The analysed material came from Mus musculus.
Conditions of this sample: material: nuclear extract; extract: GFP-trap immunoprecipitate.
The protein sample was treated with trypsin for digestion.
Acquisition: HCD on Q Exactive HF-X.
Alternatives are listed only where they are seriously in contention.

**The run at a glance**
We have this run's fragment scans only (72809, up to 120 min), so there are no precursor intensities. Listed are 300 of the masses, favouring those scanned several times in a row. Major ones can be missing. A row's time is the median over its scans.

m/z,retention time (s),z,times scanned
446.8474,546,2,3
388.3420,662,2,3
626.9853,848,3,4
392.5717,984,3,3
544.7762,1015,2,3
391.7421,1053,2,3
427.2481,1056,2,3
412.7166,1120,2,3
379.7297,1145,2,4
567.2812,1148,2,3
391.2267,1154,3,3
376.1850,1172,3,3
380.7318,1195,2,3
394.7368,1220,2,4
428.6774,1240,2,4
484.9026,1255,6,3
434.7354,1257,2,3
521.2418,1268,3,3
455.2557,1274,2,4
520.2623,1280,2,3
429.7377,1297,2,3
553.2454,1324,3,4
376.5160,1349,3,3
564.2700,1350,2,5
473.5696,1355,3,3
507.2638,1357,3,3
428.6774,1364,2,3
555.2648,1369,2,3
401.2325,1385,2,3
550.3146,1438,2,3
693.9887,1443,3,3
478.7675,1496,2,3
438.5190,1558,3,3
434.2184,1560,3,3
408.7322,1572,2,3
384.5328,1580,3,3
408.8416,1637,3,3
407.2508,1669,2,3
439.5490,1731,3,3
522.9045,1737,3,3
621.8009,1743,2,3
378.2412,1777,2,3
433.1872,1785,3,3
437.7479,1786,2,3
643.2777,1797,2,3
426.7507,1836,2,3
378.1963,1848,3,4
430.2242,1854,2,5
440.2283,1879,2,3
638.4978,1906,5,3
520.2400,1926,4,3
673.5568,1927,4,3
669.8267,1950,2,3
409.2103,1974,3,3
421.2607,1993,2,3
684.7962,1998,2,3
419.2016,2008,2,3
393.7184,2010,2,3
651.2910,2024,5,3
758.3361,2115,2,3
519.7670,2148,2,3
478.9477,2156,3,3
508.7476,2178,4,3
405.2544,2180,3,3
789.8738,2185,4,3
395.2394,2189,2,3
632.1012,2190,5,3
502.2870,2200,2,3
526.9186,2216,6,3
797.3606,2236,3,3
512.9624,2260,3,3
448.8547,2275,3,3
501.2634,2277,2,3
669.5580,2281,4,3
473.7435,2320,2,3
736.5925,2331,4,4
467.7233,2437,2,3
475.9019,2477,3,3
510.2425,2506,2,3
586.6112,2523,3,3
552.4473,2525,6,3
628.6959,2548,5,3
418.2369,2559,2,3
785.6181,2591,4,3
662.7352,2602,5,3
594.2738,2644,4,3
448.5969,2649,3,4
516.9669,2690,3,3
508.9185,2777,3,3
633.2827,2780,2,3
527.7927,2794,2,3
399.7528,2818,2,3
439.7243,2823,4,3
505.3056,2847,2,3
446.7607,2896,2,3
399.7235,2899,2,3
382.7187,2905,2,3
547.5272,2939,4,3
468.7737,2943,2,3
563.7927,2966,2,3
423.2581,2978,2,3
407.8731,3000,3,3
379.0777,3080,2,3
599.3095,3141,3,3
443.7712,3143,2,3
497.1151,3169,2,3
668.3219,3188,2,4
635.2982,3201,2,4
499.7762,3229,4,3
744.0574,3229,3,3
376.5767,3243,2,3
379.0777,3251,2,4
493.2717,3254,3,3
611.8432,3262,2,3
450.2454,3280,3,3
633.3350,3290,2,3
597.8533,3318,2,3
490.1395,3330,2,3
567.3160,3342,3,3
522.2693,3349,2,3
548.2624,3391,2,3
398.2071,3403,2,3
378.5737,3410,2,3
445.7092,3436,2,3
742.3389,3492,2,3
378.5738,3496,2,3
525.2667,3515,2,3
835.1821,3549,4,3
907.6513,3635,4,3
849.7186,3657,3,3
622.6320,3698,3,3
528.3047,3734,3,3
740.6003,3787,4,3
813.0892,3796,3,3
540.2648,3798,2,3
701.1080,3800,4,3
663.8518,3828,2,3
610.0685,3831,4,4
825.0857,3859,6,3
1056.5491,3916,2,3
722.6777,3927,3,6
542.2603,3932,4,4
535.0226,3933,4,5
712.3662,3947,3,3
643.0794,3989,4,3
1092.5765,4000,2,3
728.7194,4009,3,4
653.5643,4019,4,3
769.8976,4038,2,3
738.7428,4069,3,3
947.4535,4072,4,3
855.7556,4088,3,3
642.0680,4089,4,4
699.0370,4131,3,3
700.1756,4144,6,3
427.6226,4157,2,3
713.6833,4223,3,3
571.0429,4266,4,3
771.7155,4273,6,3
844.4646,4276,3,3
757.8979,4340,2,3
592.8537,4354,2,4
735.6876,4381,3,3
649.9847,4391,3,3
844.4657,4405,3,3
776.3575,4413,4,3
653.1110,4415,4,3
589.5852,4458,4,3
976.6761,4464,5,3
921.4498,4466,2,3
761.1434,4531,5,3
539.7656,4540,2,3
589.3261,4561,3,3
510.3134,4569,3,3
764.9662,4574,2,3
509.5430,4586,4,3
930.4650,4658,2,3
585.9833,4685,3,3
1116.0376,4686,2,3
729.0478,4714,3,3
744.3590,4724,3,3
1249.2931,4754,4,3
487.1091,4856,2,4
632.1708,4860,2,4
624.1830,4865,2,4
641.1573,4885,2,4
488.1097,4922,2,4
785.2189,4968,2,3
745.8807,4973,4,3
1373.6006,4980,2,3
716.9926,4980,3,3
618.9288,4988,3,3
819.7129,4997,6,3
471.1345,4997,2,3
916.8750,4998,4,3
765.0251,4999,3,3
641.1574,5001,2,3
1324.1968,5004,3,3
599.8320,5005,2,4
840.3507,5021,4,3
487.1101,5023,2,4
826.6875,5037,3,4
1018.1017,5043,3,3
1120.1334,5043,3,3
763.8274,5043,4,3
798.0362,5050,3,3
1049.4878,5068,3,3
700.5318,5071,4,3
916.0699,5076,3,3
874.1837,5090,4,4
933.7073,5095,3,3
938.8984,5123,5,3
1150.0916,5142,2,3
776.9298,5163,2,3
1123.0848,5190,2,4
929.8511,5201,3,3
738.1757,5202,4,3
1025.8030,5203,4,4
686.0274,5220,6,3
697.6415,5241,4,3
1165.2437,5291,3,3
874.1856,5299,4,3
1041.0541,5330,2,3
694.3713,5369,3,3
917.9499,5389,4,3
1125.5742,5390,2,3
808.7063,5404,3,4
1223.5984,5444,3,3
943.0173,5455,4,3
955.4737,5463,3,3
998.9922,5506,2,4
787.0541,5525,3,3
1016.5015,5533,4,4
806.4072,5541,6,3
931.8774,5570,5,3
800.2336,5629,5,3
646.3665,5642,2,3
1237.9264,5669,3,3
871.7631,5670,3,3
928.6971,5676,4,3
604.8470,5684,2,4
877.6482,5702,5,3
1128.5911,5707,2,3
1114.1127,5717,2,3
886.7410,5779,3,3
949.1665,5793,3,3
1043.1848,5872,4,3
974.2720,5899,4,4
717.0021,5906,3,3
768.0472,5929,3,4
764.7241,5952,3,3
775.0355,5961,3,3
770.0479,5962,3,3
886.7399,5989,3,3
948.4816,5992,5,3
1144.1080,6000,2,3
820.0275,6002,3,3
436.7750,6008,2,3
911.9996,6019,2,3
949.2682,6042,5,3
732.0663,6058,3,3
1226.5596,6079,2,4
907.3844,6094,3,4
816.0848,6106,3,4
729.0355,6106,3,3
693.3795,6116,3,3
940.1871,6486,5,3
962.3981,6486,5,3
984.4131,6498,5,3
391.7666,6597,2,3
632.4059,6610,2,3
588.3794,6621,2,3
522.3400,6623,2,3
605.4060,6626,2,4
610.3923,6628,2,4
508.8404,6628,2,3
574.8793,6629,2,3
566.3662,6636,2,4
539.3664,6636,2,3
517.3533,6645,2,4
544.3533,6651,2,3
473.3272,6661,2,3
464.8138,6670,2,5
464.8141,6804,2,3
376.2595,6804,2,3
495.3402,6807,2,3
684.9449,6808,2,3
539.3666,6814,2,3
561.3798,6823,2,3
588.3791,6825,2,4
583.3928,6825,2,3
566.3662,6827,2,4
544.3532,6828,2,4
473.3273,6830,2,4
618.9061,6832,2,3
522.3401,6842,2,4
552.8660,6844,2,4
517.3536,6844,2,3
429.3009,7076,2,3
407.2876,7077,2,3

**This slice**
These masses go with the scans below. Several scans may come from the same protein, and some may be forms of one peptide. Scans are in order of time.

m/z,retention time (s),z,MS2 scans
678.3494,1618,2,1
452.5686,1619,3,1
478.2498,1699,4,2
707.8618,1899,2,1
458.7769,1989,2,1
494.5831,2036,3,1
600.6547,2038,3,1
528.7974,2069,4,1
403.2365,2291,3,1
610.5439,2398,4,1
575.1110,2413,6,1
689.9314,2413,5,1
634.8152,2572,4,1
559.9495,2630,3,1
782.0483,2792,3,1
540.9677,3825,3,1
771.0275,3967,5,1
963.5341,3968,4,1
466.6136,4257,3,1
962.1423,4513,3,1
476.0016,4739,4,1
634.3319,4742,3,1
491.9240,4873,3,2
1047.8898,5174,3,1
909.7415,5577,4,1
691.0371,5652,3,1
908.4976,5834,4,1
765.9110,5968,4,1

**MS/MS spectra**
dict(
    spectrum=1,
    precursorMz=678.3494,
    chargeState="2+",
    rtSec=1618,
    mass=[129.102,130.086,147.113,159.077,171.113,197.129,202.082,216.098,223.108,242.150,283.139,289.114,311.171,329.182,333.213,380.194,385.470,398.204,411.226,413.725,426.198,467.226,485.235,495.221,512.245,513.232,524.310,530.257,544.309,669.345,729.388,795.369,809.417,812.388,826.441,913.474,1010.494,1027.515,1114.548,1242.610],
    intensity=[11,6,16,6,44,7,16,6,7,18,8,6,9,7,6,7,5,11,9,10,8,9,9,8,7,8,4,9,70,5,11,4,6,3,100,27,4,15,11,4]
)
Proposed sequence: LGASNSPGQPNSVK
Certainty: 99%
Could also be: none found
From: RNA-binding protein 25 (Rbm25, B2RY56)
Peak identities: 129.102 [y1-H2O], 130.086 [y1-NH3], 147.113 [y1], 159.077 [AS internal], 171.113 [b2], 202.082 [SN internal], 216.098 [GAS internal], 242.150 [b3], 283.139 [PGQ internal], 289.114 [SNS internal], 311.171 [b4-H2O], 329.182 [b4], 333.213 [y3], 380.194 [PGQP internal], 398.204 [PNSV internal], 413.725 [y8++], 426.198 [b5-NH3], 512.245 [b6-H2O], 513.232 [b6-NH3], 530.257 [b6], 544.309 [y5], 669.345 [parent-H2O++], 729.388 [y7], 795.369 [b9-NH3], 809.417 [y8-NH3], 812.388 [b9], 826.441 [y8], 913.474 [y9], 1010.494 [y10-NH3], 1027.515 [y10], 1114.548 [y11], 1242.610 [y13]

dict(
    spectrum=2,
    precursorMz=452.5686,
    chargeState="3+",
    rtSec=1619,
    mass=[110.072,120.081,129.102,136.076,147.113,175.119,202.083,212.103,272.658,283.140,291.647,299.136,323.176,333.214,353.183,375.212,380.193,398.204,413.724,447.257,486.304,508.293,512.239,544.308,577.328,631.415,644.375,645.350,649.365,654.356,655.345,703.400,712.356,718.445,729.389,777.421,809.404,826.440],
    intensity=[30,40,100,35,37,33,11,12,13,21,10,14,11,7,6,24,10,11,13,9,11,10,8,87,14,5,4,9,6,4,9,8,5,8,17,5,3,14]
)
The same neutral mass as scan 1, at another charge and at about the same time. Recurring here: that scan's y1, y3, y5, y7, y8 and y8++.
Proposed sequence: LGASNSPGQPNSVK
Certainty: 90%
Could also be: none found
From: RNA-binding protein 25 (Rbm25, B2RY56)
Peak identities: 129.102 [y1-H2O], 147.113 [y1], 272.658 [y5++], 283.140 [PGQ internal], 299.136 [NSP internal], 333.214 [y3], 380.193 [PGQP internal], 398.204 [PNSV internal], 413.724 [y8++], 447.257 [y4], 544.308 [y5], 654.356 [y6-H2O], 655.345 [y6-NH3], 712.356 [y7-NH3], 729.389 [y7], 826.440 [y8]

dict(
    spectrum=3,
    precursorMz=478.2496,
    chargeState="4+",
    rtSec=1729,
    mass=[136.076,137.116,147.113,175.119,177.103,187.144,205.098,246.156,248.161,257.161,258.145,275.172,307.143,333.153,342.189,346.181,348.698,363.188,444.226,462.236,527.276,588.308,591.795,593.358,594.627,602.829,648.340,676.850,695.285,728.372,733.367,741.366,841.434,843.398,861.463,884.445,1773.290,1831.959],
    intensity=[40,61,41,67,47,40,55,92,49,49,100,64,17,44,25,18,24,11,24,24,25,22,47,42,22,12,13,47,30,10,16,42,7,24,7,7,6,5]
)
Proposed sequence: KDGKEGIEEIDRHVER
Certainty: 99%
Could also be: none found
From: Pre-mRNA-splicing factor 38B (Prpf38b, Q80SY5)
Peak identities: 175.119 [y1], 348.698 [y5++], 527.276 [y8++], 591.795 [y9++], 594.627 [y15+++], 648.340 [y10++], 676.850 [y11++], 741.366 [y12++]

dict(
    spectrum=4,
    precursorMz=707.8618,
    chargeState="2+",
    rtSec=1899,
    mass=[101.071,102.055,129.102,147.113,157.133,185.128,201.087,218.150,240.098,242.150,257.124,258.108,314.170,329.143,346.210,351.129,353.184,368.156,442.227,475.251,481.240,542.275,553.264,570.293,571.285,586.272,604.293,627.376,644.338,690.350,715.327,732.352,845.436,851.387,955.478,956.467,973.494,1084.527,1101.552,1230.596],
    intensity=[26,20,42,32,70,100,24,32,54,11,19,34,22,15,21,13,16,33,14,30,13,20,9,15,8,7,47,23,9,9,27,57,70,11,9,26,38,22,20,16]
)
Proposed sequence: LAEQQLQEEQAK
Certainty: 99%
Could also be: none found
From: Inner centromere protein (Incenp, Q9WU62)
Peak identities: 101.071 [imm. Q], 102.055 [imm. E], 129.102 [y1-H2O], 147.113 [y1], 157.133 [a2], 185.128 [b2], 201.087 [AE internal], 218.150 [y2], 240.098 [EQ-H2O internal], 242.150 [QL internal], 257.124 [QQ internal], 258.108 [EQ internal], 314.170 [b3], 329.143 [AEQ internal], 346.210 [y3], 442.227 [b4], 475.251 [y4], 542.275 [y9-H2O++], 553.264 [b5-NH3], 570.293 [b5], 604.293 [y5], 715.327 [y6-NH3], 732.352 [y6], 845.436 [y7], 955.478 [y8-H2O], 956.467 [y8-NH3], 973.494 [y8], 1084.527 [y9-NH3], 1101.552 [y9], 1230.596 [y10]

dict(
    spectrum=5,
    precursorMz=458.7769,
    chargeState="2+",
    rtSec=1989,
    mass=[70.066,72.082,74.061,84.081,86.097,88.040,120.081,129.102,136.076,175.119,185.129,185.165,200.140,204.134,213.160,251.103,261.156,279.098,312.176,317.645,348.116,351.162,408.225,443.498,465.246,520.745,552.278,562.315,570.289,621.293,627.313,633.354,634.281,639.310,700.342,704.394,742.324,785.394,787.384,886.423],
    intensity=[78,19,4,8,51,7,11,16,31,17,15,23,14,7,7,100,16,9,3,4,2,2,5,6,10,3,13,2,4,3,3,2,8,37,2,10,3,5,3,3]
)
Proposed sequence: VIAALSNTK
Certainty: 90%
Could also be: none found
From: Bromodomain adjacent to zinc finger domain protein 2B (Baz2b, A2AUY4)
Peak identities: 72.082 [imm. V], 74.061 [imm. T], 84.081 [imm. K-NH3], 86.097 [imm. L/I], 129.102 [y1-H2O], 185.165 [a2], 213.160 [b2], 562.315 [y5], 633.354 [y6], 704.394 [y7]

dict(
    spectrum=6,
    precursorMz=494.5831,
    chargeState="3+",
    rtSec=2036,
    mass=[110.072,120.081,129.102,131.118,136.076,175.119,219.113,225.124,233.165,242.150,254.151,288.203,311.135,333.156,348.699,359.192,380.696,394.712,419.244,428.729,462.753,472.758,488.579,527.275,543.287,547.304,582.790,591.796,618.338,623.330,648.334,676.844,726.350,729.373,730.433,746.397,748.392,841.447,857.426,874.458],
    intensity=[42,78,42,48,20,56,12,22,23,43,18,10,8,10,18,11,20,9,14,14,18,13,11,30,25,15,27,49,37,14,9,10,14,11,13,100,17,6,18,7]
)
Compared with scan 3, this peptide measures about 428.24 Da lighter. Recurring here: that scan's y1, y5++, y8++, y9++, y10++ and y11++.
Proposed sequence: EGIEEIDRHVER
Certainty: 99%
Could also be: none found
From: Pre-mRNA-splicing factor 38B (Prpf38b, Q80SY5)
Peak identities: 110.072 [imm. H], 175.119 [y1], 348.699 [y5++], 462.753 [y7++], 488.579 [parent-H2O+++], 527.275 [y8++], 582.790 [y9-H2O++], 591.796 [y9++], 648.334 [y10++], 676.844 [y11++]

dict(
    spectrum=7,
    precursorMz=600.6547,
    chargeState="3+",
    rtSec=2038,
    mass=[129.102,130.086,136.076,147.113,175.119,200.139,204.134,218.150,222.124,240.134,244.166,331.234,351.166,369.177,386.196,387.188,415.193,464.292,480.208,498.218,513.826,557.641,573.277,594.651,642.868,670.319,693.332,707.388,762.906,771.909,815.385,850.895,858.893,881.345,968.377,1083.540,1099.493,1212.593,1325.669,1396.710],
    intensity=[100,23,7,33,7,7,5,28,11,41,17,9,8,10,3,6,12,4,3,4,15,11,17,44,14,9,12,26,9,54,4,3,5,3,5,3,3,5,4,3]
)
Proposed sequence: EKEEEEVRQQALLAK
Certainty: 99%
Could also be: none found
From: DnaJ homolog subfamily C member 2 (Dnajc2, P54103)
Peak identities: 129.102 [y1-H2O], 130.086 [y1-NH3], 147.113 [y1], 200.139 [y2-H2O], 218.150 [y2], 240.134 [b2-H2O], 331.234 [y3], 369.177 [b3-H2O], 387.188 [b3], 464.292 [y8++], 498.218 [b4-H2O], 513.826 [y9++], 557.641 [y14+++], 594.651 [parent-H2O+++], 642.868 [y11++], 707.388 [y12++], 762.906 [y13-H2O++], 771.909 [y13++]

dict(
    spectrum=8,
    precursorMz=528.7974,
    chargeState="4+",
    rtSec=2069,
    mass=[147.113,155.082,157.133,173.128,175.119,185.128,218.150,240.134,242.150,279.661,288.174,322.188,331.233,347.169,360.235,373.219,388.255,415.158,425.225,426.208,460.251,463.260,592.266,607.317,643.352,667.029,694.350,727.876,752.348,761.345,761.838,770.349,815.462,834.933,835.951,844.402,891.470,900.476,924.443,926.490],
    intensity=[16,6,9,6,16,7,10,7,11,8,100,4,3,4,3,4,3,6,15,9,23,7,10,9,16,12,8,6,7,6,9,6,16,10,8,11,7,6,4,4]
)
Compared with scan 7, the neutral mass is about 312.22 Da heavier. Recurring here: that scan's y1, y2 and y3.
Proposed sequence: LAKEKEEEEVRQQALLAK
Certainty: 90%
Could also be: none found
From: DnaJ homolog subfamily C member 2 (Dnajc2, P54103)
Peak identities: 147.113 [y1], 157.133 [a2], 185.128 [b2], 218.150 [y2], 331.233 [y3], 643.352 [y16+++], 667.029 [y17+++], 834.933 [b14++], 835.951 [y14++], 891.470 [b15++], 900.476 [y15++]

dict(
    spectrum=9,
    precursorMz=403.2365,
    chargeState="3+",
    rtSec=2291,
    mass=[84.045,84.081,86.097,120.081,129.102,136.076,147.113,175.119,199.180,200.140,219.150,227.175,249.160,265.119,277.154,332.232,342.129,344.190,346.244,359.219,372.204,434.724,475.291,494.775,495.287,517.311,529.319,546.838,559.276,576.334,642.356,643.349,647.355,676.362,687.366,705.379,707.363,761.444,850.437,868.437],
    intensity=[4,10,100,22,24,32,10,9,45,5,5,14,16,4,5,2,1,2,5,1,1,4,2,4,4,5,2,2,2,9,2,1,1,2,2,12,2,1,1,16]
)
Proposed sequence: LLIYETEAKK
Certainty: 99%
Could also be: none found
From: RNA-binding protein 25 (Rbm25, B2RY56)
Peak identities: 84.045 [imm. E-H2O], 84.081 [imm. K-NH3], 86.097 [imm. L/I], 129.102 [y1-H2O], 136.076 [imm. Y], 147.113 [y1], 199.180 [a2], 200.140 [AK internal], 227.175 [b2], 249.160 [IY-CO internal], 277.154 [IY internal], 344.190 [y6-H2O++], 346.244 [y3], 434.724 [y7++], 475.291 [y4], 576.334 [y5], 687.366 [y6-H2O], 705.379 [y6], 850.437 [y7-H2O], 868.437 [y7]

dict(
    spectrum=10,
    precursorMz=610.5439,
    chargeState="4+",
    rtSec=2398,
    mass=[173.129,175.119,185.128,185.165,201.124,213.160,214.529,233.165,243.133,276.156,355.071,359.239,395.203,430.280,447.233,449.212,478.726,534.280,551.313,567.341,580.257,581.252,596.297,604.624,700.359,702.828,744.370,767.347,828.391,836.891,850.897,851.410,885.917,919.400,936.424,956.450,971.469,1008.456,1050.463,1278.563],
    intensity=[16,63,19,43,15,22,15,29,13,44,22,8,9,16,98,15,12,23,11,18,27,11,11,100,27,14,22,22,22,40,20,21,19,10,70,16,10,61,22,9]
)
Proposed sequence: LFKEHDGELTGDEENSAHALAR
Certainty: 60%
Could also be: none found
From: Bromodomain adjacent to zinc finger domain protein 2B (Baz2b, A2AUY4), if the peptide is right
Peak identities: 175.119 [y1], 233.165 [a2], 359.239 [y3], 430.280 [y4], 478.726 [b8++], 567.341 [y5], 956.450 [b8]

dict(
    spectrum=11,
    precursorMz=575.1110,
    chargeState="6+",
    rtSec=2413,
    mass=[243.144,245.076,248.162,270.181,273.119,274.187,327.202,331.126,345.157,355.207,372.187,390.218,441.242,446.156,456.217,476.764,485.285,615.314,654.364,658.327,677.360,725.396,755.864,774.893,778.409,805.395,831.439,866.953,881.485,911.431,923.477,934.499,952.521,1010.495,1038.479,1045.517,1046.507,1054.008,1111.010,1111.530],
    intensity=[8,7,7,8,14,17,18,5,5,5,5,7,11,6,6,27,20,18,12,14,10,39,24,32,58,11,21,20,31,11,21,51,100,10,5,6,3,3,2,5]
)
Proposed sequence: ANGNARPETVTNDDEEALDEETKRRDQMIK
Certainty: 60%
Could also be: none found
From: RNA-binding protein 25 (Rbm25, B2RY56), if the peptide is right
Peak identities: 456.217 [b9++], 774.893 [y12++], 831.439 [y13++], 866.953 [y14++], 911.431 [b9], 1010.495 [b10], 1111.010 [y18++], 1111.530 [b11]

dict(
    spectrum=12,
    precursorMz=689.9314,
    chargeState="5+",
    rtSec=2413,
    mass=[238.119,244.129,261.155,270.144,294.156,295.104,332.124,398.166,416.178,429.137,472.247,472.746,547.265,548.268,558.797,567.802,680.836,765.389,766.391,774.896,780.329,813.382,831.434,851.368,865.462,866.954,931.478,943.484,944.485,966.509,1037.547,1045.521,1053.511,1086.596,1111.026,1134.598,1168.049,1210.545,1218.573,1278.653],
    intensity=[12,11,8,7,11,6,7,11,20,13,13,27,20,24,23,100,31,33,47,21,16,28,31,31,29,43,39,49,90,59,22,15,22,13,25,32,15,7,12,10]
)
Proposed sequence: ANGNARPETVTNDDEEALDEETKRRDQMIK
Certainty: 90%
Could also be: none found
From: RNA-binding protein 25 (Rbm25, B2RY56)
Peak identities: 774.896 [y12++], 831.434 [y13++], 866.954 [y14++], 931.478 [y15++], 1053.511 [y17++], 1111.026 [y18++], 1168.049 [y19++], 1218.573 [y20++]

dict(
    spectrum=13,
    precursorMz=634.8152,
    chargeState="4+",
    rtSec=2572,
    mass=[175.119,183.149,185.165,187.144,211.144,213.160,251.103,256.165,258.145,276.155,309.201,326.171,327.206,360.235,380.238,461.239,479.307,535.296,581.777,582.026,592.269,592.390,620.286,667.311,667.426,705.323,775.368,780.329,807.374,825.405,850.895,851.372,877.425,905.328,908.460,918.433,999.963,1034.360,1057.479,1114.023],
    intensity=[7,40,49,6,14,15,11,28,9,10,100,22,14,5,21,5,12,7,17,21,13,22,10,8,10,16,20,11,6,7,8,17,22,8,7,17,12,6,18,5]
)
Proposed sequence: LVPLDYGEDDKNATKGTVNTEEK
Certainty: 90%
Could also be: none found
From: RNA-binding protein 25 (Rbm25, B2RY56)
Peak identities: 185.165 [a2], 213.160 [b2], 258.145 [y2-H2O], 276.155 [y2], 326.171 [PLD internal], 581.777 [y21++++], 582.026 [y21++++ iso1], 620.286 [y5], 705.323 [y19+++], 775.368 [y21+++], 825.405 [y15++], 877.425 [y8], 918.433 [y17++], 999.963 [y18++], 1057.479 [y19++], 1114.023 [y20++]

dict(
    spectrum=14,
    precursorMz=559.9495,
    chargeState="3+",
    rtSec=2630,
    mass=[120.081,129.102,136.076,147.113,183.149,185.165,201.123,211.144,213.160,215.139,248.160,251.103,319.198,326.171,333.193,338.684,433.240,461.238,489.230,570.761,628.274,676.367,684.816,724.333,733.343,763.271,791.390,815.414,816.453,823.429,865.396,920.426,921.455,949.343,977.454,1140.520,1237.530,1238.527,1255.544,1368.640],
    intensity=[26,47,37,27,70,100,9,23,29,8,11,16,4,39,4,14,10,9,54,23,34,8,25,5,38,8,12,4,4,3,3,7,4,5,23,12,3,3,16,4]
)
Compared with scan 13, this peptide measures about 858.41 Da lighter. Shared peaks include that scan's b2. Moved by the same mass, divided by the ion's charge: that scan's y17++ to 489.230 (y9++ here), y18++ to 570.761 (y10++ here), y19++ to 628.274 (y11++ here), y20++ to 684.816 (y12++ here).
Proposed sequence: LVPLDYGEDDKNATK
Certainty: 99%
Could also be: none found
From: RNA-binding protein 25 (Rbm25, B2RY56)
Peak identities: 129.102 [y1-H2O], 136.076 [imm. Y], 147.113 [y1], 183.149 [PL-CO internal], 185.165 [a2], 211.144 [PL internal], 213.160 [b2], 248.160 [y2], 319.198 [y3], 326.171 [PLD internal], 338.684 [y6++], 433.240 [y4], 489.230 [y9++], 570.761 [y10++], 628.274 [y11++], 676.367 [y6], 684.816 [y12++], 724.333 [y13-H2O++], 733.343 [y13++], 791.390 [y7], 920.426 [y8], 977.454 [y9], 1140.520 [y10], 1237.530 [y11-H2O], 1238.527 [y11-NH3], 1255.544 [y11], 1368.640 [y12]

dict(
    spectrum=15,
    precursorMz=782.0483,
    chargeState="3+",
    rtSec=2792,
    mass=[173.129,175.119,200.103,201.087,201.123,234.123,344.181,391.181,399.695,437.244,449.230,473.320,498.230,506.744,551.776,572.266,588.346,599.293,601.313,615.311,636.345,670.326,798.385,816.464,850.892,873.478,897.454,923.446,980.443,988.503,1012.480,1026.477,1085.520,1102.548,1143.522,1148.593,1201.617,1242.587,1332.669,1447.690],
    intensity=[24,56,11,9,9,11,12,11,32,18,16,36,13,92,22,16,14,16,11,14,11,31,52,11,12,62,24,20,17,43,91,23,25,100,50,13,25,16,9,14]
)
Proposed sequence: NQREAAQVDMVNDGVEDLRGK
Certainty: 99%
Could also be: none found
From: Glutathione S-transferase P 2 (Gstp2, P46425)
Peak identities: 200.103 [AQ internal], 201.087 [EA internal], 391.181 [b7-NH3++], 399.695 [b7++], 437.244 [y8++], 449.230 [b8++], 473.320 [y4], 498.230 [b9-NH3++], 506.744 [b9++], 551.776 [y10++], 572.266 [b10++], 588.346 [y5], 599.293 [b5], 601.313 [y11++], 670.326 [b6], 798.385 [b7], 816.464 [y7], 873.478 [y8], 897.454 [b8], 988.503 [y9], 1012.480 [b9], 1085.520 [y10-NH3], 1102.548 [y10], 1143.522 [b10], 1201.617 [y11], 1242.587 [b11], 1332.669 [y12], 1447.690 [y13]

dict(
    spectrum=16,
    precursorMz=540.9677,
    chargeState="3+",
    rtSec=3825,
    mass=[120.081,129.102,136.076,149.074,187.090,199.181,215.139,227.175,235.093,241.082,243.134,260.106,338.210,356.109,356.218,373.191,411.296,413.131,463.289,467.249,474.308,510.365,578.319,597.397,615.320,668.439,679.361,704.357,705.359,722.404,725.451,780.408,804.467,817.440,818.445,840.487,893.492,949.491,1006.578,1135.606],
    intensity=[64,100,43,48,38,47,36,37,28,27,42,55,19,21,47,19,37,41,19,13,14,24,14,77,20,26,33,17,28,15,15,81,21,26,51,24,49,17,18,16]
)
Proposed sequence: MQLLEIITTDKTSK
Certainty: 99%
Could also be: none found
From: Trifunctional enzyme subunit alpha, mitochondrial (Hadha, Q8BMS1)
Peak identities: 129.102 [y1-H2O], 260.106 [b2], 338.210 [LLE-H2O internal], 356.218 [LLE internal], 373.191 [b3], 463.289 [y4], 578.319 [y5], 615.320 [b5], 679.361 [y6], 780.408 [y7], 893.492 [y8], 1006.578 [y9], 1135.606 [y10]

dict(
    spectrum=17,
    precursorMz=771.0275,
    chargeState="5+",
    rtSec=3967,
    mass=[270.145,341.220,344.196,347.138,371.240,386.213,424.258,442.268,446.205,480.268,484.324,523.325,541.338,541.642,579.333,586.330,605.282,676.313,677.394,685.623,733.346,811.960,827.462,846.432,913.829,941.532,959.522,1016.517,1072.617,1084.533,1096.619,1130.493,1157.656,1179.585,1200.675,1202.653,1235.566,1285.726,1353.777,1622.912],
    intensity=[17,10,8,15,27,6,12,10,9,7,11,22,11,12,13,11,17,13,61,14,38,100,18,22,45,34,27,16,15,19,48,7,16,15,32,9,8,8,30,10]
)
Proposed sequence: VIQTVASQMAPGVPGHTVTILQPATPVTIGQHHLPVR
Certainty: 90%
Could also be: none found
From: Forkhead box protein K1 (Foxk1, P42128)
Peak identities: 270.145 [PAT internal], 341.220 [b3], 347.138 [SQM internal], 371.240 [y3], 424.258 [b4-H2O], 442.268 [b4], 484.324 [y4], 523.325 [b5-H2O], 541.338 [b5], 541.642 [y15+++], 579.333 [y10++], 677.394 [y12++], 811.960 [y15++], 827.462 [b8], 941.532 [y27+++], 1157.656 [y10], 1353.777 [y12], 1622.912 [y15]

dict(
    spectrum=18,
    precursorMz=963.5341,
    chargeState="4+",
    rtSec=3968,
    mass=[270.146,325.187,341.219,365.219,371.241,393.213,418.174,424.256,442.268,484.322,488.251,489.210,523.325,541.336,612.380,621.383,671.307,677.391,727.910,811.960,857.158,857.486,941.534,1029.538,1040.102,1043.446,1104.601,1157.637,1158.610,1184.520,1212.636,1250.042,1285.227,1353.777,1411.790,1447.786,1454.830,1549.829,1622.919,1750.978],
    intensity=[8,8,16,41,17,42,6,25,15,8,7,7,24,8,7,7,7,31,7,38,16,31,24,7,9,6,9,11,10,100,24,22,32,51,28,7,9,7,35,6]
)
The same neutral mass as scan 17, at another charge and at about the same time. Shared peaks include scan 17's y3, y4, y10, y12, y12++, y15, y15++ and y27+++.
Proposed sequence: VIQTVASQMAPGVPGHTVTILQPATPVTIGQHHLPVR
Certainty: 90%
Could also be: none found
From: Forkhead box protein K1 (Foxk1, P42128)
Peak identities: 270.146 [PAT internal], 325.187 [APGV internal], 341.219 [b3], 371.241 [y3], 418.174 [ASQM internal], 424.256 [b4-H2O], 442.268 [b4], 484.322 [y4], 523.325 [b5-H2O], 541.336 [b5], 612.380 [b6], 621.383 [y5], 677.391 [y12++], 727.910 [y13++], 811.960 [y15++], 857.158 [y24+++], 857.486 [y24+++ iso1], 941.534 [y27+++], 1029.538 [b10], 1157.637 [y10], 1285.227 [y24++], 1353.777 [y12], 1411.790 [y27++], 1454.830 [y13], 1622.919 [y15], 1750.978 [y16]

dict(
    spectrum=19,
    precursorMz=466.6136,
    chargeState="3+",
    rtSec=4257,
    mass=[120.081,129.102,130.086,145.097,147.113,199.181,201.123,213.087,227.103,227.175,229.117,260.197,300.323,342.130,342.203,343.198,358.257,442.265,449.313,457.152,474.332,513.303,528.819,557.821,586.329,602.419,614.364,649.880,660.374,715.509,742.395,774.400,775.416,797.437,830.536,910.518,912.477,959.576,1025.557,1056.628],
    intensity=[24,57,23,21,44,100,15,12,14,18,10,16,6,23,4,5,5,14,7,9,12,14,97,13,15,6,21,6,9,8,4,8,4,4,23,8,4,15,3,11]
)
Proposed sequence: IIDPEDLKTLLK
Certainty: 99%
Could also be: none found
From: Bromodomain adjacent to zinc finger domain protein 2B (Baz2b, A2AUY4)
Peak identities: 129.102 [y1-H2O], 130.086 [y1-NH3], 147.113 [y1], 199.181 [a2], 201.123 [ID-CO internal], 213.087 [DP internal], 227.103 [PE internal], 227.175 [b2], 229.117 [ID internal], 260.197 [y2], 342.130 [DPE internal], 342.203 [b3], 358.257 [y6++], 474.332 [y4], 528.819 [y9++], 586.329 [y10++], 602.419 [y5], 715.509 [y6], 830.536 [y7], 959.576 [y8], 1025.557 [b9], 1056.628 [y9]

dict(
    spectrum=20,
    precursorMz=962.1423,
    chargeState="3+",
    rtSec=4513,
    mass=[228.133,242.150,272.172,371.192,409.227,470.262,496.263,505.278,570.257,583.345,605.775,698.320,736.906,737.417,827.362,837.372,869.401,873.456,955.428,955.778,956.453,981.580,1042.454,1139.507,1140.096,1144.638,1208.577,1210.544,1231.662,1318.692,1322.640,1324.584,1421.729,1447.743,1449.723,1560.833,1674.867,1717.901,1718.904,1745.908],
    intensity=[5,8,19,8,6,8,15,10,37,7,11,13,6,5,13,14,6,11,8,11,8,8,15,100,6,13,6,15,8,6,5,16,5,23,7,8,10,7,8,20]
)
Proposed sequence: GAIEVLIREYSSELNAPSQESDSHPR
Certainty: 99%
Could also be: none found
From: RNA-binding protein 25 (Rbm25, B2RY56)
Peak identities: 228.133 [LN internal], 242.150 [b3], 272.172 [y2], 371.192 [b4], 409.227 [y3], 470.262 [b5], 496.263 [y4], 570.257 [y10++], 583.345 [b6], 605.775 [y11++], 698.320 [y6], 827.362 [y7], 873.456 [b16++], 955.428 [y8], 981.580 [b9], 1042.454 [y9], 1139.507 [y10], 1144.638 [b10], 1210.544 [y11], 1231.662 [b11], 1318.692 [b12], 1324.584 [y12], 1447.743 [b13], 1560.833 [b14], 1674.867 [b15], 1717.901 [a16], 1718.904 [a16 iso1], 1745.908 [b16]

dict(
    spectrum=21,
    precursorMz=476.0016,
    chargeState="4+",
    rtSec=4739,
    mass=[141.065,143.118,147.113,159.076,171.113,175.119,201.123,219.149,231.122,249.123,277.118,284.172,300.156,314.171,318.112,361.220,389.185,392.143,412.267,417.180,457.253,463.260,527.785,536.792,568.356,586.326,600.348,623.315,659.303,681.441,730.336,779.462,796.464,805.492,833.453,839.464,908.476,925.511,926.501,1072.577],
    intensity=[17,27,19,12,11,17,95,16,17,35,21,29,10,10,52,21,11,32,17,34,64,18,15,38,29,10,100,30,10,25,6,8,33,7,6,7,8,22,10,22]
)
Proposed sequence: ADMVIEAVFEDLGVKHK
Certainty: 99%
Could also be: none found
From: Trifunctional enzyme subunit alpha, mitochondrial (Hadha, Q8BMS1)
Peak identities: 143.118 [AV-CO internal], 147.113 [y1], 159.076 [a2], 171.113 [AV internal], 249.123 [FE-CO internal], 277.118 [FE internal], 284.172 [y2], 300.156 [EAV internal], 314.171 [IEA internal], 318.112 [b3], 389.185 [a4], 392.143 [FED internal], 412.267 [y3], 417.180 [b4], 463.260 [y8++], 527.785 [y9-H2O++], 536.792 [y9++], 568.356 [y5], 586.326 [y10++], 659.303 [b6], 681.441 [y6], 730.336 [b7], 796.464 [y7], 908.476 [y8-NH3], 925.511 [y8], 1072.577 [y9]
Another precursor seems to contribute: DLPRLPLFDSVR/3 at m/z 476.61, with 175.119 [y1], 361.220 [y3], 623.315 [y5], 805.492 [b7], 833.453 [y7]

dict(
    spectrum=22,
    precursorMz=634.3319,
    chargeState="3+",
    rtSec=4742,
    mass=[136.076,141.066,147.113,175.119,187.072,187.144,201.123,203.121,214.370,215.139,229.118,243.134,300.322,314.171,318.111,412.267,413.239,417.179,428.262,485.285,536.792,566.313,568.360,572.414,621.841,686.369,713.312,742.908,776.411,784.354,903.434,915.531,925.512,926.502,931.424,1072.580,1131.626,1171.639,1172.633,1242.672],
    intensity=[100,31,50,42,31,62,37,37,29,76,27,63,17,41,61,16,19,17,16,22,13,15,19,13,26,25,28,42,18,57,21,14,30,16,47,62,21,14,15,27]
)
Same neutral mass as scan 21, in a different charge state and at about the same time. The peaks in common include that scan's b3, b4, y1, y3, y5, y8, y9 and y9++.
Proposed sequence: ADMVIEAVFEDLGVKHK
Certainty: 99%
Could also be: none found
From: Trifunctional enzyme subunit alpha, mitochondrial (Hadha, Q8BMS1)
Peak identities: 147.113 [y1], 187.072 [b2], 314.171 [IEA internal], 318.111 [b3], 412.267 [y3], 413.239 [VIEA internal], 417.179 [b4], 536.792 [y9++], 568.360 [y5], 621.841 [y11++], 686.369 [y12++], 742.908 [y13++], 925.512 [y8], 1072.580 [y9], 1171.639 [y10], 1172.633 [y10 iso1], 1242.672 [y11]

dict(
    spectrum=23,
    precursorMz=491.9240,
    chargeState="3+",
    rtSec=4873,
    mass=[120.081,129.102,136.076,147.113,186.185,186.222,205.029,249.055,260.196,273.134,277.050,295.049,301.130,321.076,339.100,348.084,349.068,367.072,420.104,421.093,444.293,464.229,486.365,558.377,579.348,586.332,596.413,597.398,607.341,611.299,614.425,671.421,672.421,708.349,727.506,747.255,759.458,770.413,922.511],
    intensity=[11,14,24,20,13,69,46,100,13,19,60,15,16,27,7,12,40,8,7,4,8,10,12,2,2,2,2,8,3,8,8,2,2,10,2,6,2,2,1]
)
Proposed sequence: NWSEDDLQLLIK
Certainty: 99%
Could also be: none found
From: DnaJ homolog subfamily C member 2 (Dnajc2, P54103)
Peak identities: 129.102 [y1-H2O], 147.113 [y1], 260.196 [y2], 273.134 [a2], 301.130 [b2], 486.365 [y4], 597.398 [y5-NH3], 614.425 [y5], 727.506 [y6], 747.255 [b6]

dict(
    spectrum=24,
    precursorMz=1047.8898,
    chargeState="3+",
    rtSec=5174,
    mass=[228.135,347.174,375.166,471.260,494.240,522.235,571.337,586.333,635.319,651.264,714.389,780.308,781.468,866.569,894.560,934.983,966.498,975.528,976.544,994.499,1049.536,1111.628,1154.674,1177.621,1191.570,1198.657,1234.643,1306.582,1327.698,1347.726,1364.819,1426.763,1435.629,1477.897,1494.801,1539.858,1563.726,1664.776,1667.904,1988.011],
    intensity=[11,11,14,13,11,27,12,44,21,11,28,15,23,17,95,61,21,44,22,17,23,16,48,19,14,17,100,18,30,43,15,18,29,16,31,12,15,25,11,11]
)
Proposed sequence: RFPVAPLIPYPLITKEDINAIEMEEDK
Certainty: 90%
Could also be: none found
From: RNA-binding protein 25 (Rbm25, B2RY56)
Peak identities: 471.260 [IPYP internal], 571.337 [b5], 651.264 [y5], 780.308 [y6], 781.468 [b7], 866.569 [a8], 894.560 [b8], 994.499 [y17++], 1154.674 [b10], 1191.570 [y10], 1306.582 [y11], 1364.819 [b12], 1435.629 [y12], 1477.897 [b13], 1563.726 [y13], 1664.776 [y14], 1988.011 [y17]
Another precursor seems to contribute: LNPGGYFIGTTPNSFELIR/2 at m/z 1048.55, with 228.135 [b2], 975.528 [y8], 1177.621 [y10], 1234.643 [y11], 1347.726 [y12], 1494.801 [y13]

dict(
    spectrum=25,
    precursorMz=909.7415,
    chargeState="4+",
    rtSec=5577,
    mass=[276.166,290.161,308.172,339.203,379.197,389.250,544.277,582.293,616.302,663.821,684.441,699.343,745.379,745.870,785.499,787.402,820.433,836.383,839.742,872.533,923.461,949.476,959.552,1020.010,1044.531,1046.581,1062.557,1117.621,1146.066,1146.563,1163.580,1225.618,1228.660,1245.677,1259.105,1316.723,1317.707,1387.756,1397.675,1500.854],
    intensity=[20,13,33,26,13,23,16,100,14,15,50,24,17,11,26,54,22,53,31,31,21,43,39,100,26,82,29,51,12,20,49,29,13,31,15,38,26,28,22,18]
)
Proposed sequence: HAVPTNSLTGNAYALSSPLQLLAAQASSSTPVVITR
Certainty: 90%
Could also be: none found
From: Forkhead box protein K1 (Foxk1, P42128)
Peak identities: 276.166 [y2], 290.161 [b3-H2O], 308.172 [b3], 339.203 [PLQ internal], 389.250 [y3], 582.293 [b12++], 663.821 [b13++], 684.441 [y6], 699.343 [b14++], 785.499 [y7], 820.433 [b8], 959.552 [y9], 1046.581 [y10], 1117.621 [y11], 1146.563 [b12-NH3], 1163.580 [b12], 1228.660 [y12-NH3], 1245.677 [y12], 1316.723 [y13], 1387.756 [y14], 1397.675 [b14], 1500.854 [y15]

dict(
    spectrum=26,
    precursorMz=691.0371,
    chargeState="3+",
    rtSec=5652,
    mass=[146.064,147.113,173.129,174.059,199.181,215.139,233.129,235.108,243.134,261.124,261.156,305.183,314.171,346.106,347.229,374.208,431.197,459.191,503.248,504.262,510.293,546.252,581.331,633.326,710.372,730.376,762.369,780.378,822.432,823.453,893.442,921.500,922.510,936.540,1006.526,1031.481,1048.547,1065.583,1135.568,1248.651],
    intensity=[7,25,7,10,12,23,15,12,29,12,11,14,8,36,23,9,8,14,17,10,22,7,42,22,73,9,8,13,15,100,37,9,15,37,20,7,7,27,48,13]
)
Proposed sequence: not identified

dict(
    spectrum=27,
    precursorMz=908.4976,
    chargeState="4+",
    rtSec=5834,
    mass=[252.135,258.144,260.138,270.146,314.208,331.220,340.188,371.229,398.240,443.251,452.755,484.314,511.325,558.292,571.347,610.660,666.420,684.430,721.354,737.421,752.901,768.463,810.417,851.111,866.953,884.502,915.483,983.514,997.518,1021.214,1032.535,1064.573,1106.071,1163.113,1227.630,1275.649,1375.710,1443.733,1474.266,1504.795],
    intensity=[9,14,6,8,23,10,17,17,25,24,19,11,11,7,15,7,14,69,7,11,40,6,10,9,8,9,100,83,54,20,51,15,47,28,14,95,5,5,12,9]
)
Proposed sequence: SLIEKIPTAKPELFAYPLDWSIVDSILMERR
Certainty: 90%
Could also be: none found
From: RNA-binding protein 25 (Rbm25, B2RY56)
Peak identities: 252.135 [PTA-H2O internal], 258.144 [EK internal], 270.146 [PTA internal], 314.208 [b3], 331.220 [y2], 340.188 [PEL internal], 371.229 [IEK internal], 398.240 [PTAK internal], 443.251 [b4], 452.755 [y7++], 484.314 [LIEK internal], 558.292 [PELFA internal], 571.347 [b5], 610.660 [y15+++], 666.420 [b6-H2O], 684.430 [b6], 721.354 [PELFAY internal], 752.901 [y12++], 810.417 [y13++], 866.953 [y14++], 915.483 [y15++], 1032.535 [y17++], 1106.071 [y18++], 1275.649 [y21++], 1474.266 [y25++], 1504.795 [y12]

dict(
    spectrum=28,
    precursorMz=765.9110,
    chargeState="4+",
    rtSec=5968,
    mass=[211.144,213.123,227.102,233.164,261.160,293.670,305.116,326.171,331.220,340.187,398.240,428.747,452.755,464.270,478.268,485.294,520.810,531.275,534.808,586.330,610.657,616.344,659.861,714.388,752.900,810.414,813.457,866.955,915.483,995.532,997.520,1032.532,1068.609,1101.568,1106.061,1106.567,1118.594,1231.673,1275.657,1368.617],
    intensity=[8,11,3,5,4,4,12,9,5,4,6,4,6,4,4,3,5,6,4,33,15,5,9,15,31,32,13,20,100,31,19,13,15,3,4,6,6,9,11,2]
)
Relative to scan 27, this peptide measures about 570.35 Da lighter. The peaks in common include scan 27's y7++, y12++, y13++, y14++, y15+++, y17++, y18++ and y21++.
Proposed sequence: IPTAKPELFAYPLDWSIVDSILMERR
Certainty: 99%
Could also be: none found
From: RNA-binding protein 25 (Rbm25, B2RY56)
Peak identities: 211.144 [b2], 227.102 [PE internal], 233.164 [LF-CO internal], 261.160 [LF internal], 326.171 [PLD internal], 331.220 [y2], 340.187 [PEL internal], 398.240 [PTAK internal], 452.755 [y7++], 534.808 [b10++], 610.657 [y15+++], 616.344 [b11++], 659.861 [y11++], 752.900 [y12++], 810.414 [y13++], 866.955 [y14++], 915.483 [b16++], 1032.532 [y17++], 1068.609 [b10], 1101.568 [y9-NH3], 1106.061 [y18++], 1106.567 [y18++ iso1], 1118.594 [y9], 1231.673 [b11], 1275.657 [y21++]

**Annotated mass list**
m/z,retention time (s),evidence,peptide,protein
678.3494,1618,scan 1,LGASNSPGQPNSVK,Rbm25
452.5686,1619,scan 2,LGASNSPGQPNSVK,Rbm25
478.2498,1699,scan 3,KDGKEGIEEIDRHVER,Prpf38b
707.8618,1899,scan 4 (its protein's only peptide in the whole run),LAEQQLQEEQAK,Incenp (rests on one peptide)
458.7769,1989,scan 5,VIAALSNTK,Baz2b
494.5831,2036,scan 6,EGIEEIDRHVER,Prpf38b
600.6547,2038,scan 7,EKEEEEVRQQALLAK,Dnajc2
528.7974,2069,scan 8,LAKEKEEEEVRQQALLAK,Dnajc2
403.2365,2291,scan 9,LLIYETEAKK,Rbm25
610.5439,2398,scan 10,LFKEHDGELTGDEENSAHALAR (uncertain),"Baz2b, if the peptide is right"
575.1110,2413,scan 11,ANGNARPETVTNDDEEALDEETKRRDQMIK (uncertain),"Rbm25, if the peptide is right"
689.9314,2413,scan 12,ANGNARPETVTNDDEEALDEETKRRDQMIK,Rbm25
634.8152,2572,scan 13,LVPLDYGEDDKNATKGTVNTEEK,Rbm25
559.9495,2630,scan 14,LVPLDYGEDDKNATK,Rbm25
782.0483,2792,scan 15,NQREAAQVDMVNDGVEDLRGK,Gstp2
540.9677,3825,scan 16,MQLLEIITTDKTSK,Hadha
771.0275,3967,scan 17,VIQTVASQMAPGVPGHTVTILQPATPVTIGQHHLPVR,Foxk1
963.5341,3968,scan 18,VIQTVASQMAPGVPGHTVTILQPATPVTIGQHHLPVR,Foxk1
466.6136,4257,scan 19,IIDPEDLKTLLK,Baz2b
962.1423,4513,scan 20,GAIEVLIREYSSELNAPSQESDSHPR,Rbm25
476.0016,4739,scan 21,ADMVIEAVFEDLGVKHK,Hadha
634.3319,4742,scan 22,ADMVIEAVFEDLGVKHK,Hadha
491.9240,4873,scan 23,NWSEDDLQLLIK,Dnajc2
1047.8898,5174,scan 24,RFPVAPLIPYPLITKEDINAIEMEEDK,Rbm25
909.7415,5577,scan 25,HAVPTNSLTGNAYALSSPLQLLAAQASSSTPVVITR,Foxk1
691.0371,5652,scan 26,not assigned,-
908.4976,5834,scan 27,SLIEKIPTAKPELFAYPLDWSIVDSILMERR,Rbm25
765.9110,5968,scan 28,IPTAKPELFAYPLDWSIVDSILMERR,Rbm25

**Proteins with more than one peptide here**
- Scans 1, 2, 9, 12, 13, 14, 20, 24, 27 and 28: 9 peptides of RNA-binding protein 25 (Rbm25, B2RY56). These scans cover residues 178-233, 246-272, 667-680, 707-729, 735-765 and 824-833 of its 838 residues. Scan 11 may belong here too.
- Scans 3 and 6: 2 peptides of Pre-mRNA-splicing factor 38B (Prpf38b, Q80SY5). These scans cover residues 243-258 of its 542 residues.
- Scans 5 and 19: 2 peptides of Bromodomain adjacent to zinc finger domain protein 2B (Baz2b, A2AUY4). These scans cover residues 407-415 and 1641-1652 of its 2123 residues. Scan 10 may belong here too.
- Scans 7, 8 and 23: 3 peptides of DnaJ homolog subfamily C member 2 (Dnajc2, P54103). These scans cover residues 322-339 and 453-464 of its 621 residues.
- Scans 16, 21 and 22: 2 peptides of Trifunctional enzyme subunit alpha, mitochondrial (Hadha, Q8BMS1). These scans cover residues 441-457 and 506-519 of its 763 residues.
- Scans 17, 18 and 25: 2 peptides of Forkhead box protein K1 (Foxk1, P42128). These scans cover residues 570-606 and 614-649 of its 719 residues.